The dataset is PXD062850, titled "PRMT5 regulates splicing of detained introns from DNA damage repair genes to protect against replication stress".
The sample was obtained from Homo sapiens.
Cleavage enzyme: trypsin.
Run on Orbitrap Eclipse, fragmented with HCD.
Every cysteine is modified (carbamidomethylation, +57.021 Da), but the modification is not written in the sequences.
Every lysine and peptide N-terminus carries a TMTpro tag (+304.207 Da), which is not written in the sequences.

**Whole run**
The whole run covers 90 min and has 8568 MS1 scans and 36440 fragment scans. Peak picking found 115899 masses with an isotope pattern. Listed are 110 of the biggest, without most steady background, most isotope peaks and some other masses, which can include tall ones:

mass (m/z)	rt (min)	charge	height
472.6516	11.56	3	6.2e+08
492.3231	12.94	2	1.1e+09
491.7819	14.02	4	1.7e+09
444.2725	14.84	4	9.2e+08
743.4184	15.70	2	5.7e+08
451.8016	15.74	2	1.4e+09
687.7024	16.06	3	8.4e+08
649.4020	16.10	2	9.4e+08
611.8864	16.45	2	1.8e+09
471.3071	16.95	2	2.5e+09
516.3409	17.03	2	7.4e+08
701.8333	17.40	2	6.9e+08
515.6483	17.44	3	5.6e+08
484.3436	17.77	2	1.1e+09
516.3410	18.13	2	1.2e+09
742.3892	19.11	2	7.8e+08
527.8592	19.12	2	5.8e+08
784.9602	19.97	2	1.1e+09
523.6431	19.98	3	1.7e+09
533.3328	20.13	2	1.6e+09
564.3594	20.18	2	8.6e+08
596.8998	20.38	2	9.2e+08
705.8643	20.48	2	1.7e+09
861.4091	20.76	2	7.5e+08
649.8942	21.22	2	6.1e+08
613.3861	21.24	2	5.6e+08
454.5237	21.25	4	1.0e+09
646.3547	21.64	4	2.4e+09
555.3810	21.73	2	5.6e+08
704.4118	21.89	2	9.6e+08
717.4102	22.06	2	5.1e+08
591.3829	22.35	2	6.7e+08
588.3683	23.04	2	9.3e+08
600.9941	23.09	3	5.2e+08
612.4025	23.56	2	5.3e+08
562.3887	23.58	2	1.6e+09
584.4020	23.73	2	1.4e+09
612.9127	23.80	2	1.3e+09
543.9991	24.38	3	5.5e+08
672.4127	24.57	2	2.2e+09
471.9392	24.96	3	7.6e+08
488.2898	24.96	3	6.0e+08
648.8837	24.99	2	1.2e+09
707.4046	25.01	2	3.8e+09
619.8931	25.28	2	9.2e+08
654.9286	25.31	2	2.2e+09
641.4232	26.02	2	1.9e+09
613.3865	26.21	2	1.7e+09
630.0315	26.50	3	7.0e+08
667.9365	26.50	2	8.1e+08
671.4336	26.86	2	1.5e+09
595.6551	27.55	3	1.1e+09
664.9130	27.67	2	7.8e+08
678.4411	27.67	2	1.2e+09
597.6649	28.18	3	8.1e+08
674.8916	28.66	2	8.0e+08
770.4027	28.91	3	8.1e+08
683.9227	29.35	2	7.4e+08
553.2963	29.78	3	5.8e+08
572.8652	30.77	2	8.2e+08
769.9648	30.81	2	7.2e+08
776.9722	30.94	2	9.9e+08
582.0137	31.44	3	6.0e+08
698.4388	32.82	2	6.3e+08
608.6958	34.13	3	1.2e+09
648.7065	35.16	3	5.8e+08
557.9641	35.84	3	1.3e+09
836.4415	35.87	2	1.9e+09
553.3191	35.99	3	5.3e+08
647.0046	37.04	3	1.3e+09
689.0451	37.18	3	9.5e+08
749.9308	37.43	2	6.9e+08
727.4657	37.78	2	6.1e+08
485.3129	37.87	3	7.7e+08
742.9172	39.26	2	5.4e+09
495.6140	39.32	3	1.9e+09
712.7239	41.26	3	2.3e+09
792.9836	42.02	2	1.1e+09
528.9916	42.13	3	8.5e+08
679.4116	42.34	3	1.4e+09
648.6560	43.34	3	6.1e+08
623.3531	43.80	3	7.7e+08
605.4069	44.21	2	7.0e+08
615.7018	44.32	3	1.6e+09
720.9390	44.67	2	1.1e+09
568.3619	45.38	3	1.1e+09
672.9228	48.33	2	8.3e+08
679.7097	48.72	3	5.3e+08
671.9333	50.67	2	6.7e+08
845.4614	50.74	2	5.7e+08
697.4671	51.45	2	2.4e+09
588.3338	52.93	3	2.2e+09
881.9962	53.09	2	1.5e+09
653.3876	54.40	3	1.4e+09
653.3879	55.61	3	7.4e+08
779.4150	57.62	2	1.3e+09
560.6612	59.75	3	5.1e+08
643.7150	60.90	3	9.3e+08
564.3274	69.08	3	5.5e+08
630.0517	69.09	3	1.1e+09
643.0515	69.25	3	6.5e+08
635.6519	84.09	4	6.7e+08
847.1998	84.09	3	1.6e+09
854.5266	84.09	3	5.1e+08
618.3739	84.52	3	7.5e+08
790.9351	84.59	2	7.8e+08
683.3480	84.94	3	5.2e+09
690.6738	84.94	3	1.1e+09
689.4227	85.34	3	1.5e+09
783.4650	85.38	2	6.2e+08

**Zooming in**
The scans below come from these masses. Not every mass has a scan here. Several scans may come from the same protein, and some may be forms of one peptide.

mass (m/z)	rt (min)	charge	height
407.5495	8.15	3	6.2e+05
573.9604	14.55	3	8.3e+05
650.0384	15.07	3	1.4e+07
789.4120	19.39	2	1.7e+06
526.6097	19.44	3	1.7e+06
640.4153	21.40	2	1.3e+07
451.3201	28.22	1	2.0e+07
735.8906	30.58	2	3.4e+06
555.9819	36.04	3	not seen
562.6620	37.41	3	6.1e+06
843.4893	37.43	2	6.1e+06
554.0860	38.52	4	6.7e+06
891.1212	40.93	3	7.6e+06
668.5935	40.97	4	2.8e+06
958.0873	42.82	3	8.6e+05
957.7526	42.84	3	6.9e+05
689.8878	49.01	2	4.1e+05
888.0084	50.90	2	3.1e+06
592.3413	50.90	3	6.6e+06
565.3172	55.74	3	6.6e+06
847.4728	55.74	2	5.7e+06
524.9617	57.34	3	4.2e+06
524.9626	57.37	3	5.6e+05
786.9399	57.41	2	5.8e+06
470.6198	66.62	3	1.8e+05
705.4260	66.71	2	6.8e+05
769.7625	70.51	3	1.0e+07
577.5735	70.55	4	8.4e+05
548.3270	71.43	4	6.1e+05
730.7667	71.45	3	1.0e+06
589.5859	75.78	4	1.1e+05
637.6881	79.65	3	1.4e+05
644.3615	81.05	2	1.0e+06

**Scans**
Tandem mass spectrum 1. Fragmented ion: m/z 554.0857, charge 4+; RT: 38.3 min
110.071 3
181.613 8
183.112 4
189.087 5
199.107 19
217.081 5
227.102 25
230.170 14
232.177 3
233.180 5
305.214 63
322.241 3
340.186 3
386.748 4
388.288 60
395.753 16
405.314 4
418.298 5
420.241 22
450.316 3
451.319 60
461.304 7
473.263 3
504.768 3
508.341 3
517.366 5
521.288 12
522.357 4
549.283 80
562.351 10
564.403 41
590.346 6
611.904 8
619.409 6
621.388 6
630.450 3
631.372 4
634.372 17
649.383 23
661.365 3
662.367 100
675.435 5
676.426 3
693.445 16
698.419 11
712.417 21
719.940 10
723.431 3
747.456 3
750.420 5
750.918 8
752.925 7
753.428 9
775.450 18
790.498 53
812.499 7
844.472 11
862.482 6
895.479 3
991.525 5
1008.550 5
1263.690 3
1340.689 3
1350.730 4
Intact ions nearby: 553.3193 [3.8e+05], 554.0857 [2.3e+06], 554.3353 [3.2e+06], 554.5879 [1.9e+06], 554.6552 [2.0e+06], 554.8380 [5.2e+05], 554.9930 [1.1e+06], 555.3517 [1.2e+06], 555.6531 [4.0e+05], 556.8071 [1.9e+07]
Peak annotations:
451.319 y1
564.403 y2
693.445 y3
790.498 y4
395.753 y4 2+
611.904 y5 2+
676.426 y6 2+
719.940 y7 2+
420.241 b1
549.283 b2
662.367 b3
775.450 b4
862.482 b5
991.525 b6
712.417 b7 2+
675.435 y3-H2O
386.748 y4-H2O 2+
844.472 b5-H2O
521.288 a2
634.372 a3
747.456 a4
189.087 SE-CO internal
199.107 PE-CO internal
217.081 SE internal
227.102 PE internal
340.186 PEI internal
562.351 EK internal
631.372 SEK-H2O internal
649.383 SEK internal
305.214 tag ion
Suggested sequence: DELLSEKPEIK, 99%
From: Nuclear factor 1 B-type (NFIB, O00712)

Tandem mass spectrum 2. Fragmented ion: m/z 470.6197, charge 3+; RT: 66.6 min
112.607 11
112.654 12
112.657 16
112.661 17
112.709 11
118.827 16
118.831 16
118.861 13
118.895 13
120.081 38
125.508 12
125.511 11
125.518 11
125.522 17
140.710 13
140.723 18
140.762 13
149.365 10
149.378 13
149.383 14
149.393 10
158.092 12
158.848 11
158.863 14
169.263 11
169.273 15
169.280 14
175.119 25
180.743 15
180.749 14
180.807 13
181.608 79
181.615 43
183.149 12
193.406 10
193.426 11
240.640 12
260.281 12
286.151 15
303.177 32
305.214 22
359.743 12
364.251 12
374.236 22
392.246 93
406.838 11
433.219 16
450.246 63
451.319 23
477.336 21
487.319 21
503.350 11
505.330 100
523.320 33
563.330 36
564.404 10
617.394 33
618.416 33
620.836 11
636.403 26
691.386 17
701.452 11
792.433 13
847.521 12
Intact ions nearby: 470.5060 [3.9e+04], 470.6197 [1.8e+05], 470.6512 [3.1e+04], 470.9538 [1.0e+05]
Peak annotations:
175.119 y1
303.177 y3
450.246 y4
563.330 y5
691.386 y6
792.433 y7
392.246 b1
505.330 b2
618.416 b3
847.521 b5
158.092 y1-NH3
286.151 y3-NH3
433.219 y4-NH3
487.319 b2-H2O
701.452 b4-H2O
364.251 a1
477.336 a2
120.081 immonium F
305.214 tag ion
Suggested sequence: SILTQIFGAR, 99%
From: Kinase D-interacting substrate of 220 kDa (KIDINS220, Q9ULH0)

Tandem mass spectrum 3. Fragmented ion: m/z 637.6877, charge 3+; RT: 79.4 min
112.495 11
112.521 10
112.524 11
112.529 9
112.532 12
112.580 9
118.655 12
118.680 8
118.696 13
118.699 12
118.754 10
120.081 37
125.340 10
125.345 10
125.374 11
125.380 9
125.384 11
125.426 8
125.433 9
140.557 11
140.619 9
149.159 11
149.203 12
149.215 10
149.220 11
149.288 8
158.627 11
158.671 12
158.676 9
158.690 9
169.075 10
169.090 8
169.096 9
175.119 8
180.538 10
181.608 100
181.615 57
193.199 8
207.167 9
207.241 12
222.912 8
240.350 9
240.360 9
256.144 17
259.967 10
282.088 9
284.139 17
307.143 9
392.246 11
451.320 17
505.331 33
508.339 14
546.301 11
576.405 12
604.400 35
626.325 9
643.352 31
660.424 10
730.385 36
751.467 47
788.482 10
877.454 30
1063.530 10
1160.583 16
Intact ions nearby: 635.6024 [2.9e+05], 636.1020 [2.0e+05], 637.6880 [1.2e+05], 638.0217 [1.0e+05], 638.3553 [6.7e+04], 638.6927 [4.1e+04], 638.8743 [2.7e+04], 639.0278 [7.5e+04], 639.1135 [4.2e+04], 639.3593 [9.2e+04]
Peak annotations:
175.119 y1
546.301 y6
643.352 y7
730.385 y8
877.454 y9
1063.530 y10
1160.583 y11
392.246 b1
505.331 b2
604.400 b3
751.467 b4
626.325 y7-NH3
576.405 a3
120.081 immonium F
Suggested sequence: SLVFPWFSPGGSGLR, 99%
From: Twinkle mtDNA helicase (TWNK, Q96RR1)

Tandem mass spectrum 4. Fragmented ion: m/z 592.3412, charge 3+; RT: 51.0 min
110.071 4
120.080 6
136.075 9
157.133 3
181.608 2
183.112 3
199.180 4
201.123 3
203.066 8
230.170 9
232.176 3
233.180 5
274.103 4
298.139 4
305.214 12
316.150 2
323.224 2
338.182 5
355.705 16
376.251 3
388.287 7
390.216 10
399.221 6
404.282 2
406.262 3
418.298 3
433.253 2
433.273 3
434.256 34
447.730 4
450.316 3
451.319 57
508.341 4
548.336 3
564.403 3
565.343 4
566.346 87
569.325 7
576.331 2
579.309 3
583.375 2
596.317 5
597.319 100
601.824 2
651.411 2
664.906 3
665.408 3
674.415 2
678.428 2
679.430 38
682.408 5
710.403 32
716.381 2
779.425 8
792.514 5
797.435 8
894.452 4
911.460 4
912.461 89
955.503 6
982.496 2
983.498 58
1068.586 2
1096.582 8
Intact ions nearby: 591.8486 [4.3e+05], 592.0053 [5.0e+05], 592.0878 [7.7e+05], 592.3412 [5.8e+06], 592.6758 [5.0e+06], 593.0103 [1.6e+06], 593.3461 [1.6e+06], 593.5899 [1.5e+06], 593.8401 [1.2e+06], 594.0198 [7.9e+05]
Peak annotations:
451.319 y1
566.346 y2
679.430 y3
792.514 y4
434.256 b1
597.319 b2
710.403 b3
797.435 b4
912.461 b5
983.498 b6
1096.582 b7
548.336 y2-H2O
579.309 b2-H2O
779.425 b4-H2O
894.452 b5-H2O
406.262 a1
569.325 a2
682.408 a3
955.503 a6
1068.586 a7
183.112 LS-H2O internal
201.123 LS internal
203.066 SD internal
274.103 SDA internal
298.139 LSD-H2O internal
316.150 LSD internal
136.075 immonium Y
305.214 tag ion
Suggested sequence: EYLSDALLDK, 99%
From: Kinase D-interacting substrate of 220 kDa (KIDINS220, Q9ULH0)

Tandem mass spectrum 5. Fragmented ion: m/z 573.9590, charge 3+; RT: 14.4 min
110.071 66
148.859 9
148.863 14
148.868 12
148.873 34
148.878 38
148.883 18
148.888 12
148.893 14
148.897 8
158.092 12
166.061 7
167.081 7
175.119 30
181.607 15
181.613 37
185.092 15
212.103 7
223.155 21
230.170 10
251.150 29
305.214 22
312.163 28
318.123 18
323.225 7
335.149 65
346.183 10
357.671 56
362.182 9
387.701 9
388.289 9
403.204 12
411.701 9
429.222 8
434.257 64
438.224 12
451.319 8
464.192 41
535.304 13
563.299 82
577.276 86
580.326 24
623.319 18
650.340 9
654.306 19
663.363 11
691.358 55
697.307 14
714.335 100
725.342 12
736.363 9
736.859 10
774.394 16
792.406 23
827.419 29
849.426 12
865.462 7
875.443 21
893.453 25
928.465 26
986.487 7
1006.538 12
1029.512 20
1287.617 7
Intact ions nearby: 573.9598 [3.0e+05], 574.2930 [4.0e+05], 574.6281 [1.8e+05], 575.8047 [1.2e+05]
Peak annotations:
175.119 y1
335.149 y2
464.192 y3
577.276 y4
714.335 y5
357.671 y5 2+
827.419 y6
928.465 y7
1029.512 y8
434.257 b1
563.299 b2
691.358 b3
792.406 b4
893.453 b5
1006.538 b6
158.092 y1-NH3
318.123 y2-NH3
697.307 y5-NH3
774.394 b4-H2O
875.443 b5-H2O
535.304 a2
663.363 a3
865.462 a5
223.155 LH-CO internal
251.150 LH internal
110.071 immonium H
305.214 tag ion
Suggested sequence: EEQTTLHLECR, 99%
From: Ectopic P granules protein 5 homolog (EPG5, Q9HCE0)

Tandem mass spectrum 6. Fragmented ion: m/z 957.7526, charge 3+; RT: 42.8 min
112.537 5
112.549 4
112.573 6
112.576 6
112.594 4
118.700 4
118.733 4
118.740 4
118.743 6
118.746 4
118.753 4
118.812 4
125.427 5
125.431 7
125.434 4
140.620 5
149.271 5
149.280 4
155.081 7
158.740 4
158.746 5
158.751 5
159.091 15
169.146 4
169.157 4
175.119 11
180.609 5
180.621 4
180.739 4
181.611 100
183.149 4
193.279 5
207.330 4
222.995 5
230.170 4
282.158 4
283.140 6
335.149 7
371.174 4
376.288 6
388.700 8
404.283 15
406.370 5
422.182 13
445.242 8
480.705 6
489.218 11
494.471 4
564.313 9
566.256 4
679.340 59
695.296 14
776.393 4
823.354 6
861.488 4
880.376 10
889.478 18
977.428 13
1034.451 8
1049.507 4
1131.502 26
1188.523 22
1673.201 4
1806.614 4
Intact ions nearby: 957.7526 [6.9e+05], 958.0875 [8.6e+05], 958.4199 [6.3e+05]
Peak annotations:
175.119 y1
335.149 y2
422.182 y3
695.296 y5
823.354 y6
880.376 y7
977.428 y8
489.218 y8 2+
1034.451 y9
1131.502 y10
566.256 y10 2+
1188.523 y11
404.283 b1
564.313 b2
679.340 b3
776.393 b4
889.478 b5
1049.507 b6
480.705 y8-NH3 2+
376.288 a1
861.488 a5
155.081 GP internal
283.140 PGQ internal
371.174 PLC internal
159.091 immonium W
Suggested sequence: VCDPLCSSGGCWGPGPGQCLSCR, 99%
From: Receptor tyrosine-protein kinase erbB-3 (ERBB3, P21860)

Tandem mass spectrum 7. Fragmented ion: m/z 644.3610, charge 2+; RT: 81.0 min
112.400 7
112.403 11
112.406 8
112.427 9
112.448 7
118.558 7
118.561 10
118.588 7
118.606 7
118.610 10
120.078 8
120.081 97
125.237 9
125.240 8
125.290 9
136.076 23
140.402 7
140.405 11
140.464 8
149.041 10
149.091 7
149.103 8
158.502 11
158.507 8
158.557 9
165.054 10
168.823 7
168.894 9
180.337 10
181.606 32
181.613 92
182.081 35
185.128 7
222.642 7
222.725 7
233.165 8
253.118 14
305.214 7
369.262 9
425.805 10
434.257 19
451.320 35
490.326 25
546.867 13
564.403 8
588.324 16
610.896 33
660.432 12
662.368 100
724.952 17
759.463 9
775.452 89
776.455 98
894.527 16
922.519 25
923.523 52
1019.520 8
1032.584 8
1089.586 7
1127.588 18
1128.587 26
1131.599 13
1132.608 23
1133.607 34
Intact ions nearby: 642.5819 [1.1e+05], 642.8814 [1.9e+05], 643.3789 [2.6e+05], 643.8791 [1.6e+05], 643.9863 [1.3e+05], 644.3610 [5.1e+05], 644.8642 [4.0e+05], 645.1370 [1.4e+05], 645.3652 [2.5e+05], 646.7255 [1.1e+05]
Peak annotations:
182.081 y1
253.118 y2
434.257 b1
662.368 b3
775.452 b4
922.519 b5
894.527 a5
120.081 immonium F
136.076 immonium Y
305.214 tag ion
Suggested sequence: ELDLFLAY, 99%
From: Nuclear factor 1 B-type (NFIB, O00712)

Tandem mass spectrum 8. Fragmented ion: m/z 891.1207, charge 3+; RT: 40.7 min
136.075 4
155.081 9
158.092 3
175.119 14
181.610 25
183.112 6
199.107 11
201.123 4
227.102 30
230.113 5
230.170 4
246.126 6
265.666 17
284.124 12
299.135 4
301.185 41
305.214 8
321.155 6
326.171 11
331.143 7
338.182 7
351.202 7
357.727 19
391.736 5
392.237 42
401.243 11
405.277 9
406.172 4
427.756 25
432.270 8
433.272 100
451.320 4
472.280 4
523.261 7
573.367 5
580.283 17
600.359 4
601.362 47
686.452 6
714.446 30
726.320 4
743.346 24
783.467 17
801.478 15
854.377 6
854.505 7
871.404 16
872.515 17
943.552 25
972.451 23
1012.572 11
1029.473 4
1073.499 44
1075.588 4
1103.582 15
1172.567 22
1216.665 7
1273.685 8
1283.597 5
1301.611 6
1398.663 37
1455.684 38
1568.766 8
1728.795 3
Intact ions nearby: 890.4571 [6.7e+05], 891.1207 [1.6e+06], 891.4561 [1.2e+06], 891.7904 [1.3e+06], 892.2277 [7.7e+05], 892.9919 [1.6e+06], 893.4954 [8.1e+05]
Peak annotations:
175.119 y1
338.182 y2
523.261 y4
580.283 y5
743.346 y6
871.404 y7
972.451 y8
1073.499 y9
1172.567 y10
1301.611 y11
1398.663 y12
1455.684 y13
1568.766 y14
1728.795 y15
433.272 b1
601.362 b3
714.446 b4
801.478 b5
872.515 b6
943.552 b7
1103.582 b8
1216.665 b9
1273.685 b10
158.092 y1-NH3
321.155 y2-NH3
726.320 y6-NH3
854.377 y7-NH3
1283.597 y11-H2O
783.467 b5-H2O
854.505 b6-H2O
405.277 a1
573.367 a3
686.452 a4
1075.588 a8
155.081 GP internal
183.112 LS-H2O internal
199.107 PE-CO internal
201.123 LS internal
227.102 PE internal
230.113 TQ internal
284.124 GPE internal
326.171 PEV internal
331.143 CLG internal
406.172 QYGG internal
136.075 immonium Y
305.214 tag ion
Suggested sequence: QPALSAACLGPEVTTQYGGQYR, 99%
From: Acylamino-acid-releasing enzyme (APEH, P13798)

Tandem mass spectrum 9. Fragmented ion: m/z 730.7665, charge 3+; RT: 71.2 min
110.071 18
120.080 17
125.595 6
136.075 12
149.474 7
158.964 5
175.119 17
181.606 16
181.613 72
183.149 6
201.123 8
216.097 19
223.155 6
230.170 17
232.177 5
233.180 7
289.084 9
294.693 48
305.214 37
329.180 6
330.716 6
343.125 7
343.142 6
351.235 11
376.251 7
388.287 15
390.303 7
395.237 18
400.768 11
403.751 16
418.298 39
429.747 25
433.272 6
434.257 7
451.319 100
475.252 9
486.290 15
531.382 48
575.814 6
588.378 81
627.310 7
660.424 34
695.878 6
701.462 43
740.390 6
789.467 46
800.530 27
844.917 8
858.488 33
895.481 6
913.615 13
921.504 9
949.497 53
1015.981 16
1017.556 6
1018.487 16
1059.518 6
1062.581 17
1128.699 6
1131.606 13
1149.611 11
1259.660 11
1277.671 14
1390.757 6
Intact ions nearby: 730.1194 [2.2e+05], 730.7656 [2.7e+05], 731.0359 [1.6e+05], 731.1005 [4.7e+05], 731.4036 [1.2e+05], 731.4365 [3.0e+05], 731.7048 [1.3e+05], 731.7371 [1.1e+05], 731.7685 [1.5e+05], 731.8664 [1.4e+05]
Peak annotations:
451.319 y1
588.378 y2
294.693 y2 2+
701.462 y3
351.235 y3 2+
800.530 y4
400.768 y4 2+
913.615 y5
1128.699 y7
418.298 b1
531.382 b2
660.424 b3
789.467 b4
949.497 b5
1062.581 b6
1149.611 b7
1277.671 b8
1390.757 b9
1131.606 b7-H2O
1259.660 b8-H2O
390.303 a1
921.504 a5
201.123 IS internal
216.097 SQ internal
329.180 ISQ internal
110.071 immonium H
305.214 tag ion
Suggested sequence: LIEECISQIVLHK, 99%
From: Protein diaphanous homolog 1 (DIAPH1, O60610)

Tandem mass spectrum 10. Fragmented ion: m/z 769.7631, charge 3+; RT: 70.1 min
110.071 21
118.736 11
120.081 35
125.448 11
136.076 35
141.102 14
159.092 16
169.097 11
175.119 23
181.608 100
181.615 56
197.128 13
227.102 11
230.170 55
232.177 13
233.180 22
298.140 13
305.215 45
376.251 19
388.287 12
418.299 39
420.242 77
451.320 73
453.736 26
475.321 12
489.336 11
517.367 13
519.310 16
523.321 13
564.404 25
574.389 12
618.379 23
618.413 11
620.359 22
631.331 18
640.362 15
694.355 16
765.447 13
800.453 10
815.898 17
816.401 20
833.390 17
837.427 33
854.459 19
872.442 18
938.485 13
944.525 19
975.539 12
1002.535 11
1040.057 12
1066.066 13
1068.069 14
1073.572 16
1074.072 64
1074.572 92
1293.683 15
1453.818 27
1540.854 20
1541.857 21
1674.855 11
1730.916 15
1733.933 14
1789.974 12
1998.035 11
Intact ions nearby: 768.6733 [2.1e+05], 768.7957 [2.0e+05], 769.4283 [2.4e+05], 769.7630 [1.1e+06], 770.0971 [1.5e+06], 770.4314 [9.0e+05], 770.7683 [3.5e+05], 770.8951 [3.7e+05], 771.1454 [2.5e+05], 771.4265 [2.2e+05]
Peak annotations:
451.320 y1
564.404 y2
1453.818 y10
1540.854 y11
944.525 y14 2+
420.242 b1
519.310 b2
620.359 b3
854.459 b5
120.081 immonium F
305.215 tag ion
1541.857 y11 iso1
Suggested sequence: DVTFSPATIENELIK, carrying a sodium ion in place of a proton (+21.982 Da) at an undetermined site, 90%
From: Mesencephalic astrocyte-derived neurotrophic factor (MANF, P55145)

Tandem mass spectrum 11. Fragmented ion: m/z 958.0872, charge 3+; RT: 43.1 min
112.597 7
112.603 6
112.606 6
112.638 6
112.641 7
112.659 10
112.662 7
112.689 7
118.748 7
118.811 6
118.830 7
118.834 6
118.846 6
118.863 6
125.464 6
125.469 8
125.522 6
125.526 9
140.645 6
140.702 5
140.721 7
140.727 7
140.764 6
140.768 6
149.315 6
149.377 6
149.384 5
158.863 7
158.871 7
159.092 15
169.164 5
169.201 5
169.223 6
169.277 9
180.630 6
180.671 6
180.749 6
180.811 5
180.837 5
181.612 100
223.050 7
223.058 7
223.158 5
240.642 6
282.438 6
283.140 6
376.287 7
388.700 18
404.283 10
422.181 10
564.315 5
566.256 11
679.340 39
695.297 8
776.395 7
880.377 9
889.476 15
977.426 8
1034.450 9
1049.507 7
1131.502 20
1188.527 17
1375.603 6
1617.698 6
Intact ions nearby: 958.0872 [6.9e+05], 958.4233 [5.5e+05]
Peak annotations:
422.181 y3
695.297 y5
880.377 y7
977.426 y8
1034.450 y9
1131.502 y10
566.256 y10 2+
1188.527 y11
404.283 b1
564.315 b2
679.340 b3
776.395 b4
889.476 b5
1049.507 b6
376.287 a1
283.140 PGQ internal
159.092 immonium W
Suggested sequence: VCDPLCSSGGCWGPGPGQCLSCR at M+1, 99%
From: Receptor tyrosine-protein kinase erbB-3 (ERBB3, P21860)

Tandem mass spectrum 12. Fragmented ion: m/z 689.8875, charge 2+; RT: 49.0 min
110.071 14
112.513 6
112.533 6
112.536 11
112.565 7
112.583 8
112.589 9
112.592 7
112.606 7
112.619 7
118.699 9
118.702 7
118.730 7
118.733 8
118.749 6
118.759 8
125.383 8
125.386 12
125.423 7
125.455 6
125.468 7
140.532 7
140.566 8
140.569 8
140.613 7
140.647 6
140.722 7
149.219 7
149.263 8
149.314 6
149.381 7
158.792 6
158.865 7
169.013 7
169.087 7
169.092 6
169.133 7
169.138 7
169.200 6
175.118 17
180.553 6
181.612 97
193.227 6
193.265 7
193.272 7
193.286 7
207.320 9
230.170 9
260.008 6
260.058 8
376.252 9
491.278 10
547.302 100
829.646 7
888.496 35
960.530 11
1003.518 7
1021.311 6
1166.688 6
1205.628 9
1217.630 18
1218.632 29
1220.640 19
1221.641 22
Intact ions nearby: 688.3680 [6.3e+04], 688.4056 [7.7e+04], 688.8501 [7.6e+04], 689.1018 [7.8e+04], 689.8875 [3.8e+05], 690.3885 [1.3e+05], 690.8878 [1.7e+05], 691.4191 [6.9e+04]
Peak annotations:
175.118 y1
547.302 y5
888.496 y8
1003.518 y9
376.252 b1
491.278 b2
960.530 b7
Suggested sequence: ADILDGALMR, 98%
From: Mitochondrial inner membrane m-AAA protease component paraplegin (SPG7, Q9UQ90)

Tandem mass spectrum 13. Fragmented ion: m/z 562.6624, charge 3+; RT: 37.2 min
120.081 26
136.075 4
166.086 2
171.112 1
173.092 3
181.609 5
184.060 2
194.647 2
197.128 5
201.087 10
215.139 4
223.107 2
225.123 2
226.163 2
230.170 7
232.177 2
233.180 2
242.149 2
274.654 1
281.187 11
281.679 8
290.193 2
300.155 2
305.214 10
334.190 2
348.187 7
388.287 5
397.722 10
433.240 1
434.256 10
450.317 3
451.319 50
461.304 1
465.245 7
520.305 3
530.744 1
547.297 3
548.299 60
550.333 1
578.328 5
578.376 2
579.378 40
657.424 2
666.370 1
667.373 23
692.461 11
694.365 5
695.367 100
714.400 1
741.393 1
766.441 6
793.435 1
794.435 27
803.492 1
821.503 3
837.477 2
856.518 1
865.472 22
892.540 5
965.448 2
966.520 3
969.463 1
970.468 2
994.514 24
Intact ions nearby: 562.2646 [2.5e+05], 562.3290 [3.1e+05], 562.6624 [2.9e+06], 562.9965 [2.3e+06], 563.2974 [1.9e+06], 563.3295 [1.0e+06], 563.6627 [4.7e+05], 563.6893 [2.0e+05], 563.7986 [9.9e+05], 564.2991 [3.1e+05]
Peak annotations:
451.319 y1
226.163 y1 2+
579.378 y2
290.193 y2 2+
692.461 y3
821.503 y4
892.540 y5
434.256 b1
548.299 b2
695.367 b3
794.435 b4
865.472 b5
994.514 b6
281.679 y2-NH3 2+
803.492 y4-H2O
520.305 a2
667.373 a3
766.441 a4
837.477 a5
966.520 a6
171.112 VA internal
173.092 AE-CO internal
201.087 AE internal
242.149 IQ internal
300.155 VAE internal
120.081 immonium F
305.214 tag ion
Suggested sequence: ENFVAEIQK, 99%
From: Histidine--tRNA ligase, mitochondrial (HARS2, P49590)

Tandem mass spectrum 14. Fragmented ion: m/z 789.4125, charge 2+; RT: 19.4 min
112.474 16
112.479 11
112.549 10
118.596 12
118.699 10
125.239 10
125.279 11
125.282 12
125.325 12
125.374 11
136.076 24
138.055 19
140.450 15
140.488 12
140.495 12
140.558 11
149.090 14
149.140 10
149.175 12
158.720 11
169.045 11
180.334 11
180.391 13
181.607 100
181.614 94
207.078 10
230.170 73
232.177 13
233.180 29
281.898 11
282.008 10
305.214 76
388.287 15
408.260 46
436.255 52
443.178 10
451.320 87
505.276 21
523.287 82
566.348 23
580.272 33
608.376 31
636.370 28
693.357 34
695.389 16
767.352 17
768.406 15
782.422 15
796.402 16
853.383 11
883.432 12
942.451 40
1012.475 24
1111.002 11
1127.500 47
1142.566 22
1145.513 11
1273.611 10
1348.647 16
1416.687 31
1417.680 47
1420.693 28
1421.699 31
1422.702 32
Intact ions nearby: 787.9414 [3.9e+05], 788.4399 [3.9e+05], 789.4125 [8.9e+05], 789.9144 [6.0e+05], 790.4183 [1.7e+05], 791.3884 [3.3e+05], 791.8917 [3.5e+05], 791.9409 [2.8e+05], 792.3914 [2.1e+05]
Peak annotations:
451.320 y1
566.348 y2
695.389 y3
782.422 y4
942.451 y5
1142.566 y7
436.255 b1
523.287 b2
636.370 b3
796.402 b4
883.432 b5
1012.475 b6
1127.500 b7
505.276 b2-H2O
408.260 a1
608.376 a3
768.406 a4
305.214 tag ion
Suggested sequence: MSICSEDK, 99%
From: Kinase D-interacting substrate of 220 kDa (KIDINS220, Q9ULH0)

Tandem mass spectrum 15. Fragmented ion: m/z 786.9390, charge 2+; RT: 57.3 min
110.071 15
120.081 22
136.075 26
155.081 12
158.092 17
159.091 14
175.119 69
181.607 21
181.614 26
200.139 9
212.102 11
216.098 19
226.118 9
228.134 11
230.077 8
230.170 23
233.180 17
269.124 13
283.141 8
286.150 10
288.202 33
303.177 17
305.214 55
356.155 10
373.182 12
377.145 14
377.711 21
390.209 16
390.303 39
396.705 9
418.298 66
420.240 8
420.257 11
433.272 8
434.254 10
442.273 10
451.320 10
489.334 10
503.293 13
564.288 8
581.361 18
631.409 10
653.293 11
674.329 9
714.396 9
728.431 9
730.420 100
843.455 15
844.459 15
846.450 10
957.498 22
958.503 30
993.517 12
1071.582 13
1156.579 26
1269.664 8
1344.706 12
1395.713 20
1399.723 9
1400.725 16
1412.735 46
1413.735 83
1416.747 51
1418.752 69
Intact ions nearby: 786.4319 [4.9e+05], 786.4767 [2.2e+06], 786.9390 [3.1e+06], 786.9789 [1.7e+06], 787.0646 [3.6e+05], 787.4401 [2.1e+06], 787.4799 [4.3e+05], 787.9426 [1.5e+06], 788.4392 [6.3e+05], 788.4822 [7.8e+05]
Peak annotations:
175.119 y1
303.177 y2
390.209 y3
503.293 y4
730.420 y6
418.298 b1
581.361 b2
728.431 b3
843.455 b4
957.498 b5
158.092 y1-NH3
286.150 y2-NH3
373.182 y3-NH3
390.303 a1
377.145 FDN internal
120.081 immonium F
136.075 immonium Y
305.214 tag ion
844.459 b4 iso1
Suggested sequence: LYFDNLLSQR, 99%
From: Structural maintenance of chromosomes protein 6 (SMC6, Q96SB8)

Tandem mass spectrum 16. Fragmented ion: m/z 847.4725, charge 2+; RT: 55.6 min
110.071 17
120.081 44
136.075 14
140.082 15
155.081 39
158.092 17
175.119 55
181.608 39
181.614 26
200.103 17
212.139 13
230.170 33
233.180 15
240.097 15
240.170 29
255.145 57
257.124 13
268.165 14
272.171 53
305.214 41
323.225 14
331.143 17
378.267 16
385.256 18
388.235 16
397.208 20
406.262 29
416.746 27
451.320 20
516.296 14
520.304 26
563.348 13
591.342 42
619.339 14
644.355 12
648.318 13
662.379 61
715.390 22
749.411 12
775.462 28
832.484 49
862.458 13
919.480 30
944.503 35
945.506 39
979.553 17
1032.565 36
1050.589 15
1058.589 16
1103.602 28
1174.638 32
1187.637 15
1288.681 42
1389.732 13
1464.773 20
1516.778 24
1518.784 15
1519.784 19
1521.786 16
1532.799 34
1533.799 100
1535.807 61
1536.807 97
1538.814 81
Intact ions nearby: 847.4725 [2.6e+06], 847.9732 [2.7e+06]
Peak annotations:
175.119 y1
272.171 y2
385.256 y3
516.296 y4
644.355 y5
715.390 y6
862.458 y7
919.480 y8
1032.565 y9
1103.602 y10
1174.638 y11
1288.681 y12
406.262 b1
520.304 b2
591.342 b3
662.379 b4
775.462 b5
832.484 b6
979.553 b7
1050.589 b8
158.092 y1-NH3
255.145 y2-NH3
378.267 a1
563.348 a3
200.103 AQ internal
257.124 NAA internal
331.143 AQM internal
120.081 immonium F
305.214 tag ion
Suggested sequence: TNAALGFAQMLPR, 99%
From: Mitochondrial inner membrane m-AAA protease component paraplegin (SPG7, Q9UQ90)

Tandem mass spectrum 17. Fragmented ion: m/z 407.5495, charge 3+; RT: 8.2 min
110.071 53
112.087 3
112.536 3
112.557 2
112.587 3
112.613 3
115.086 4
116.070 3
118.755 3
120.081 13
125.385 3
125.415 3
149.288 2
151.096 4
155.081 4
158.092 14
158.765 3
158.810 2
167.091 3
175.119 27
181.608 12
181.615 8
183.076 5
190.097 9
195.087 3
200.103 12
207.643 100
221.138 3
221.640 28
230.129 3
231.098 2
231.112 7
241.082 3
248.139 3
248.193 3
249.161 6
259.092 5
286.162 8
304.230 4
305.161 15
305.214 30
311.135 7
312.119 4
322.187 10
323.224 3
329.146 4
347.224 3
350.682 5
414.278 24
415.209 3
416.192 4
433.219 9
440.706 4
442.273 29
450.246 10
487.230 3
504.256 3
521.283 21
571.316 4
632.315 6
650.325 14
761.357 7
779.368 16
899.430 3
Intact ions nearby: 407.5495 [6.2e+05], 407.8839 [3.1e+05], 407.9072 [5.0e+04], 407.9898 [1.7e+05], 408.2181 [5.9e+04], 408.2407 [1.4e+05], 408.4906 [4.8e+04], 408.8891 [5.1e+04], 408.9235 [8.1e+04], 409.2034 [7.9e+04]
Peak annotations:
175.119 y1
322.187 y2
450.246 y3
521.283 y4
650.325 y5
779.368 y6
442.273 b1
221.640 b1 2+
571.316 b2
286.162 b2 2+
350.682 b3 2+
158.092 y1-NH3
305.161 y2-NH3
433.219 y3-NH3
504.256 y4-NH3
632.315 y5-H2O
761.357 y6-H2O
414.278 a1
200.103 AQ internal
231.098 EE-CO internal
241.082 EE-H2O internal
259.092 EE internal
311.135 EAQ-H2O internal
329.146 EAQ internal
110.071 immonium H
112.087 immonium R-NH3
120.081 immonium F
305.214 tag ion
Suggested sequence: HEEAQFR, 99%
From: Unhealthy ribosome biogenesis protein 2 homolog (URB2, Q14146)

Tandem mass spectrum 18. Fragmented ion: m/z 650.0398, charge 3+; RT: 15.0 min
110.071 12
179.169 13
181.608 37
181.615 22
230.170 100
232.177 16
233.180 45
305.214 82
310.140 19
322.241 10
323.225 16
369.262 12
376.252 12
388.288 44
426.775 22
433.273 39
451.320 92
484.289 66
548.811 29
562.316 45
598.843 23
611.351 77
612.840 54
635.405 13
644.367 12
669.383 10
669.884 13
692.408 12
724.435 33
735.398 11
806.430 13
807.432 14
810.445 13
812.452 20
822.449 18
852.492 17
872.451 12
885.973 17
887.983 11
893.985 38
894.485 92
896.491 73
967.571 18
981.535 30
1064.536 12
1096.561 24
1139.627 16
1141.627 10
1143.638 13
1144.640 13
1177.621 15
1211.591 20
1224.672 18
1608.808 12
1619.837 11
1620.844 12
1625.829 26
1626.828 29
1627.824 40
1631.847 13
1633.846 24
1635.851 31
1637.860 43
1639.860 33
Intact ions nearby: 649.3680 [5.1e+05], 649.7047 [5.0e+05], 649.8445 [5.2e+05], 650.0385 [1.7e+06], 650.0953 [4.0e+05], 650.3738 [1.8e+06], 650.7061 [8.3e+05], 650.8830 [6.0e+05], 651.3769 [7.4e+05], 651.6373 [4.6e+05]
Peak annotations:
451.320 y1
611.351 y2
724.435 y3
852.492 y4
981.535 y5
1096.561 y6
1211.591 y7
369.262 b1 2+
426.775 b2 2+
967.571 b3
484.289 b3 2+
548.811 b4 2+
1224.672 b5
612.840 b5 2+
669.383 b6 2+
644.367 prec-NH3 3+
305.214 tag ion
669.884 b6 2+ iso1
Suggested sequence: KDDEQLCK, 99%
From: Structural maintenance of chromosomes protein 6 (SMC6, Q96SB8)

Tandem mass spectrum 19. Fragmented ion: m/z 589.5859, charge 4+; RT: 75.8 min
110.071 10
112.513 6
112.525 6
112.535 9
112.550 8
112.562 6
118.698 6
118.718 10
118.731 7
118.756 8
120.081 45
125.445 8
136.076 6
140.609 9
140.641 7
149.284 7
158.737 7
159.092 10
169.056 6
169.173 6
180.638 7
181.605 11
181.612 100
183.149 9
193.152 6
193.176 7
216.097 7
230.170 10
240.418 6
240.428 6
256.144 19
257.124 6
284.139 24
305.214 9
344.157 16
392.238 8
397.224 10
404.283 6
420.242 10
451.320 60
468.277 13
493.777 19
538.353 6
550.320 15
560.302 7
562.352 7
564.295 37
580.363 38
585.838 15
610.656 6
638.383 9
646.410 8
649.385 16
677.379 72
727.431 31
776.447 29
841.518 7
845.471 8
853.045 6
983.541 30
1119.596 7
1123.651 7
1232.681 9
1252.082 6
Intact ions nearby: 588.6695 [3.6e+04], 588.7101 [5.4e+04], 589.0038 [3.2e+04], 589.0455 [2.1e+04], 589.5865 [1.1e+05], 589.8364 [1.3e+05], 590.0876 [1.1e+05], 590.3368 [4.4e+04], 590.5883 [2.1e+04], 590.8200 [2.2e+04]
Peak annotations:
451.320 y1
580.363 y2
727.431 y3
1123.651 y6
420.242 b1
564.295 b3
677.379 b4
776.447 b5
1119.596 b8
1232.681 b9
562.352 y2-H2O
845.471 b6-H2O
649.385 a4
344.157 SQQ internal
397.224 LPW internal
120.081 immonium F
159.092 immonium W
305.214 tag ion
Suggested sequence: DSGLVSQQLPWLFEK, 99%
From: Unhealthy ribosome biogenesis protein 2 homolog (URB2, Q14146)

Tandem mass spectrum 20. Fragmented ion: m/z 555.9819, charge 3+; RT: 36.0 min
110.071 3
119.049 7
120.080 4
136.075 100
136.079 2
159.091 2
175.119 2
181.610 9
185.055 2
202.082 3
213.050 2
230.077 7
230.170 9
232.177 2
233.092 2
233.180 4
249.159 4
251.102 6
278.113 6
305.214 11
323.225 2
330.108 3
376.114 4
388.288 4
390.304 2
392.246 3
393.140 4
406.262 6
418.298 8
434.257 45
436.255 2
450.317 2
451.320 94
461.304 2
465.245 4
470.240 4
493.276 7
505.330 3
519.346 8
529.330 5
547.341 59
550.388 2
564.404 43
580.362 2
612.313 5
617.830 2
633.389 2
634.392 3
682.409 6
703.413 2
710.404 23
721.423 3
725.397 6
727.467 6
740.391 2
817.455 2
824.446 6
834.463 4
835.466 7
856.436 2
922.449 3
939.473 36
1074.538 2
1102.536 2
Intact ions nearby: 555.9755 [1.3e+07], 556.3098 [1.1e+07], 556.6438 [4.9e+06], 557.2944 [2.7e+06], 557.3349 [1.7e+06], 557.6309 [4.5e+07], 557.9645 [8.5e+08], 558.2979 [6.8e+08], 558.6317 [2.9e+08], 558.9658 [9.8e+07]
Peak annotations:
451.320 y1
564.404 y2
727.467 y3
434.257 b1
547.341 b2
710.404 b3
824.446 b4
939.473 b5
1102.536 b6
529.330 b2-H2O
922.449 b5-NH3
406.262 a1
519.346 a2
682.409 a3
1074.538 a6
202.082 ND-CO internal
230.077 ND internal
278.113 YN internal
393.140 YND internal
136.075 immonium Y
305.214 tag ion
Suggested sequence: ELYNDYLK, 99%
From: Unhealthy ribosome biogenesis protein 2 homolog (URB2, Q14146)

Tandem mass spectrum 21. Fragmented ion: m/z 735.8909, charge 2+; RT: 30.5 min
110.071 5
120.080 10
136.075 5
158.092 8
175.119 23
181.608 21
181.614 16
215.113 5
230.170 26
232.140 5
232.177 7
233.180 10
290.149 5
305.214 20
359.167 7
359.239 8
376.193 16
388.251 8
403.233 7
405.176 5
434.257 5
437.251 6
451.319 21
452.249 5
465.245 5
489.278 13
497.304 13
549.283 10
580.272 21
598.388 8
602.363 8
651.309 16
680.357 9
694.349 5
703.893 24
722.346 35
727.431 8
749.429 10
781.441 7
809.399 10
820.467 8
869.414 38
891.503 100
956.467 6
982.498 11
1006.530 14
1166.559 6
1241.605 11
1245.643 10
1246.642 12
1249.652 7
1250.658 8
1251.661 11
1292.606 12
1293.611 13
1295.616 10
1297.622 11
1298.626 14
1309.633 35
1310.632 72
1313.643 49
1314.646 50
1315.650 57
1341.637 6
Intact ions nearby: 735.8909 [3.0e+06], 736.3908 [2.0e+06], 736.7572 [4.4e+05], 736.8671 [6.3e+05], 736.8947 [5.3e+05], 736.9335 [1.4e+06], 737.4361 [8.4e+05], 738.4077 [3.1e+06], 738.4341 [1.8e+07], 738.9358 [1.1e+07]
Peak annotations:
175.119 y1
232.140 y2
376.193 y4
489.278 y5
602.363 y6
749.429 y7
820.467 y8
891.503 y9
1006.530 y10
465.245 b1
580.272 b2
651.309 b3
722.346 b4
869.414 b5
982.498 b6
158.092 y1-NH3
215.113 y2-NH3
359.167 y4-NH3
437.251 a1
694.349 a4
290.149 AAF internal
403.233 AAFI internal
405.176 DAAF internal
120.080 immonium F
305.214 tag ion
Suggested sequence: CDAAFIIGSGR, 99%
From: Unhealthy ribosome biogenesis protein 2 homolog (URB2, Q14146)

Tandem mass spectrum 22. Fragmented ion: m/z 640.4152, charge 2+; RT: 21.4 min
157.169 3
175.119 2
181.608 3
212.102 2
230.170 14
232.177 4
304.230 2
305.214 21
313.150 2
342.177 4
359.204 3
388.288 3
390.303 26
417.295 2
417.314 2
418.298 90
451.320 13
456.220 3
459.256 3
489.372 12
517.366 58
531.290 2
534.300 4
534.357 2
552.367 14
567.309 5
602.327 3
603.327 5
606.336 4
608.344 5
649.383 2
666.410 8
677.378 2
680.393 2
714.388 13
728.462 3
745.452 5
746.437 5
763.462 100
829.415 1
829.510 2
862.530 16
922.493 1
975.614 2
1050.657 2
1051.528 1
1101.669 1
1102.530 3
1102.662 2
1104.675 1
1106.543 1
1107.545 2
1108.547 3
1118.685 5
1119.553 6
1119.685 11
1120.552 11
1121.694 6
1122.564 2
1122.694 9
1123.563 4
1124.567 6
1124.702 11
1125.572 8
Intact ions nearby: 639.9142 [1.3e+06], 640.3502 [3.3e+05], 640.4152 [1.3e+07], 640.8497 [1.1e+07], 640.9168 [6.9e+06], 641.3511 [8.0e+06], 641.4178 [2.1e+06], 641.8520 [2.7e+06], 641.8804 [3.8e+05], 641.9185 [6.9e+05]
Peak annotations:
451.320 y1
763.462 y5
862.530 y6
418.298 b1
517.366 b2
829.510 b6
745.452 y5-H2O
746.437 y5-NH3
390.303 a1
489.372 a2
212.102 GPG internal
313.150 TGPG internal
305.214 tag ion
Suggested sequence: LVTGPGK, 40%
From: Twinkle mtDNA helicase (TWNK, Q96RR1), if the peptide is right
Probably mixed in: FDLQNPSR/2 at m/z 640.85, with y1 175.119, y3 359.204, b2 567.309, b3 680.393, y6 714.388, y7 829.415, b5 922.493

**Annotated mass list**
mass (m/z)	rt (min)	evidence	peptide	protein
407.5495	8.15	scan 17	HEEAQFR	URB2
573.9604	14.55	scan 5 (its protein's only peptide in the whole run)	EEQTTLHLECR	EPG5 (rests on one peptide)
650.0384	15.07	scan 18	KDDEQLCK	SMC6
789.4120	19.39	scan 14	MSICSEDK	KIDINS220
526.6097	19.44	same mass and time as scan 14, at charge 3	MSICSEDK	KIDINS220
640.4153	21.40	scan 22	LVTGPGK (only a guess)	TWNK, if the peptide is right
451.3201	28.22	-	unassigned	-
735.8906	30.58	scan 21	CDAAFIIGSGR	URB2
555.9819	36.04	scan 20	ELYNDYLK	URB2
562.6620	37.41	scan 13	ENFVAEIQK	HARS2
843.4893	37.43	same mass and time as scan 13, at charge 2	ENFVAEIQK	HARS2
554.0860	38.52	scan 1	DELLSEKPEIK	NFIB
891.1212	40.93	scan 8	QPALSAACLGPEVTTQYGGQYR	APEH
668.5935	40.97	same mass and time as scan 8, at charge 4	QPALSAACLGPEVTTQYGGQYR	APEH
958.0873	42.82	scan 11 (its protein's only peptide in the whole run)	VCDPLCSSGGCWGPGPGQCLSCR at M+1	ERBB3 (rests on one peptide)
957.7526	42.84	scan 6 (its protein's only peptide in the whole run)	VCDPLCSSGGCWGPGPGQCLSCR	ERBB3 (rests on one peptide)
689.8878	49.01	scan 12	ADILDGALMR	SPG7
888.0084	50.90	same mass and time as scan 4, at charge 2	EYLSDALLDK	KIDINS220
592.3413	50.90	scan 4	EYLSDALLDK	KIDINS220
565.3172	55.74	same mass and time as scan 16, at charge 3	TNAALGFAQMLPR	SPG7
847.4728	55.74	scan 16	TNAALGFAQMLPR	SPG7
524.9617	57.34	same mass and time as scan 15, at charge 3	LYFDNLLSQR	SMC6
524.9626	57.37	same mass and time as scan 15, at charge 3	LYFDNLLSQR	SMC6
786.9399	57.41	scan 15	LYFDNLLSQR	SMC6
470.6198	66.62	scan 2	SILTQIFGAR	KIDINS220
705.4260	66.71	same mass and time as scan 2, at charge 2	SILTQIFGAR	KIDINS220
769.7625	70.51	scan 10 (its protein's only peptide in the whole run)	DVTFSPATIENELIK + a sodium ion in place of a proton (+21.982 Da) (site open)	MANF (rests on one peptide)
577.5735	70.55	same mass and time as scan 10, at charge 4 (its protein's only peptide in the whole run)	DVTFSPATIENELIK with a sodium ion in place of a proton (+21.982 Da); the site is not settled	MANF (rests on one peptide)
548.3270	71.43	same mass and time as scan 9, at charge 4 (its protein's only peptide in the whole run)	LIEECISQIVLHK	DIAPH1 (rests on one peptide)
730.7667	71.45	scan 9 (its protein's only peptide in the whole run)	LIEECISQIVLHK	DIAPH1 (rests on one peptide)
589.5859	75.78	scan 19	DSGLVSQQLPWLFEK	URB2
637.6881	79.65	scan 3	SLVFPWFSPGGSGLR	TWNK
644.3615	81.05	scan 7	ELDLFLAY	NFIB

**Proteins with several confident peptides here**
- Scans 1 and 7: 2 peptides of Nuclear factor 1 B-type (NFIB, O00712). These scans cover residues 59-69 and 175-182 of its 420 residues.
- Scans 2, 4 and 14: 3 peptides of Kinase D-interacting substrate of 220 kDa (KIDINS220, Q9ULH0). These scans cover residues 417-426, 1571-1580 and 1643-1650 of its 1771 residues.
- Scans 12 and 16: 2 peptides of Mitochondrial inner membrane m-AAA protease component paraplegin (SPG7, Q9UQ90). These scans cover residues 458-467 and 600-612 of its 795 residues.
- Scans 15 and 18: 2 peptides of Structural maintenance of chromosomes protein 6 (SMC6, Q96SB8). These scans cover residues 379-386 and 943-952 of its 1091 residues.
- Scans 17, 19, 20 and 21: 4 peptides of Unhealthy ribosome biogenesis protein 2 homolog (URB2, Q14146). These scans cover residues 382-388, 702-712, 830-844 and 1503-1510 of its 1524 residues.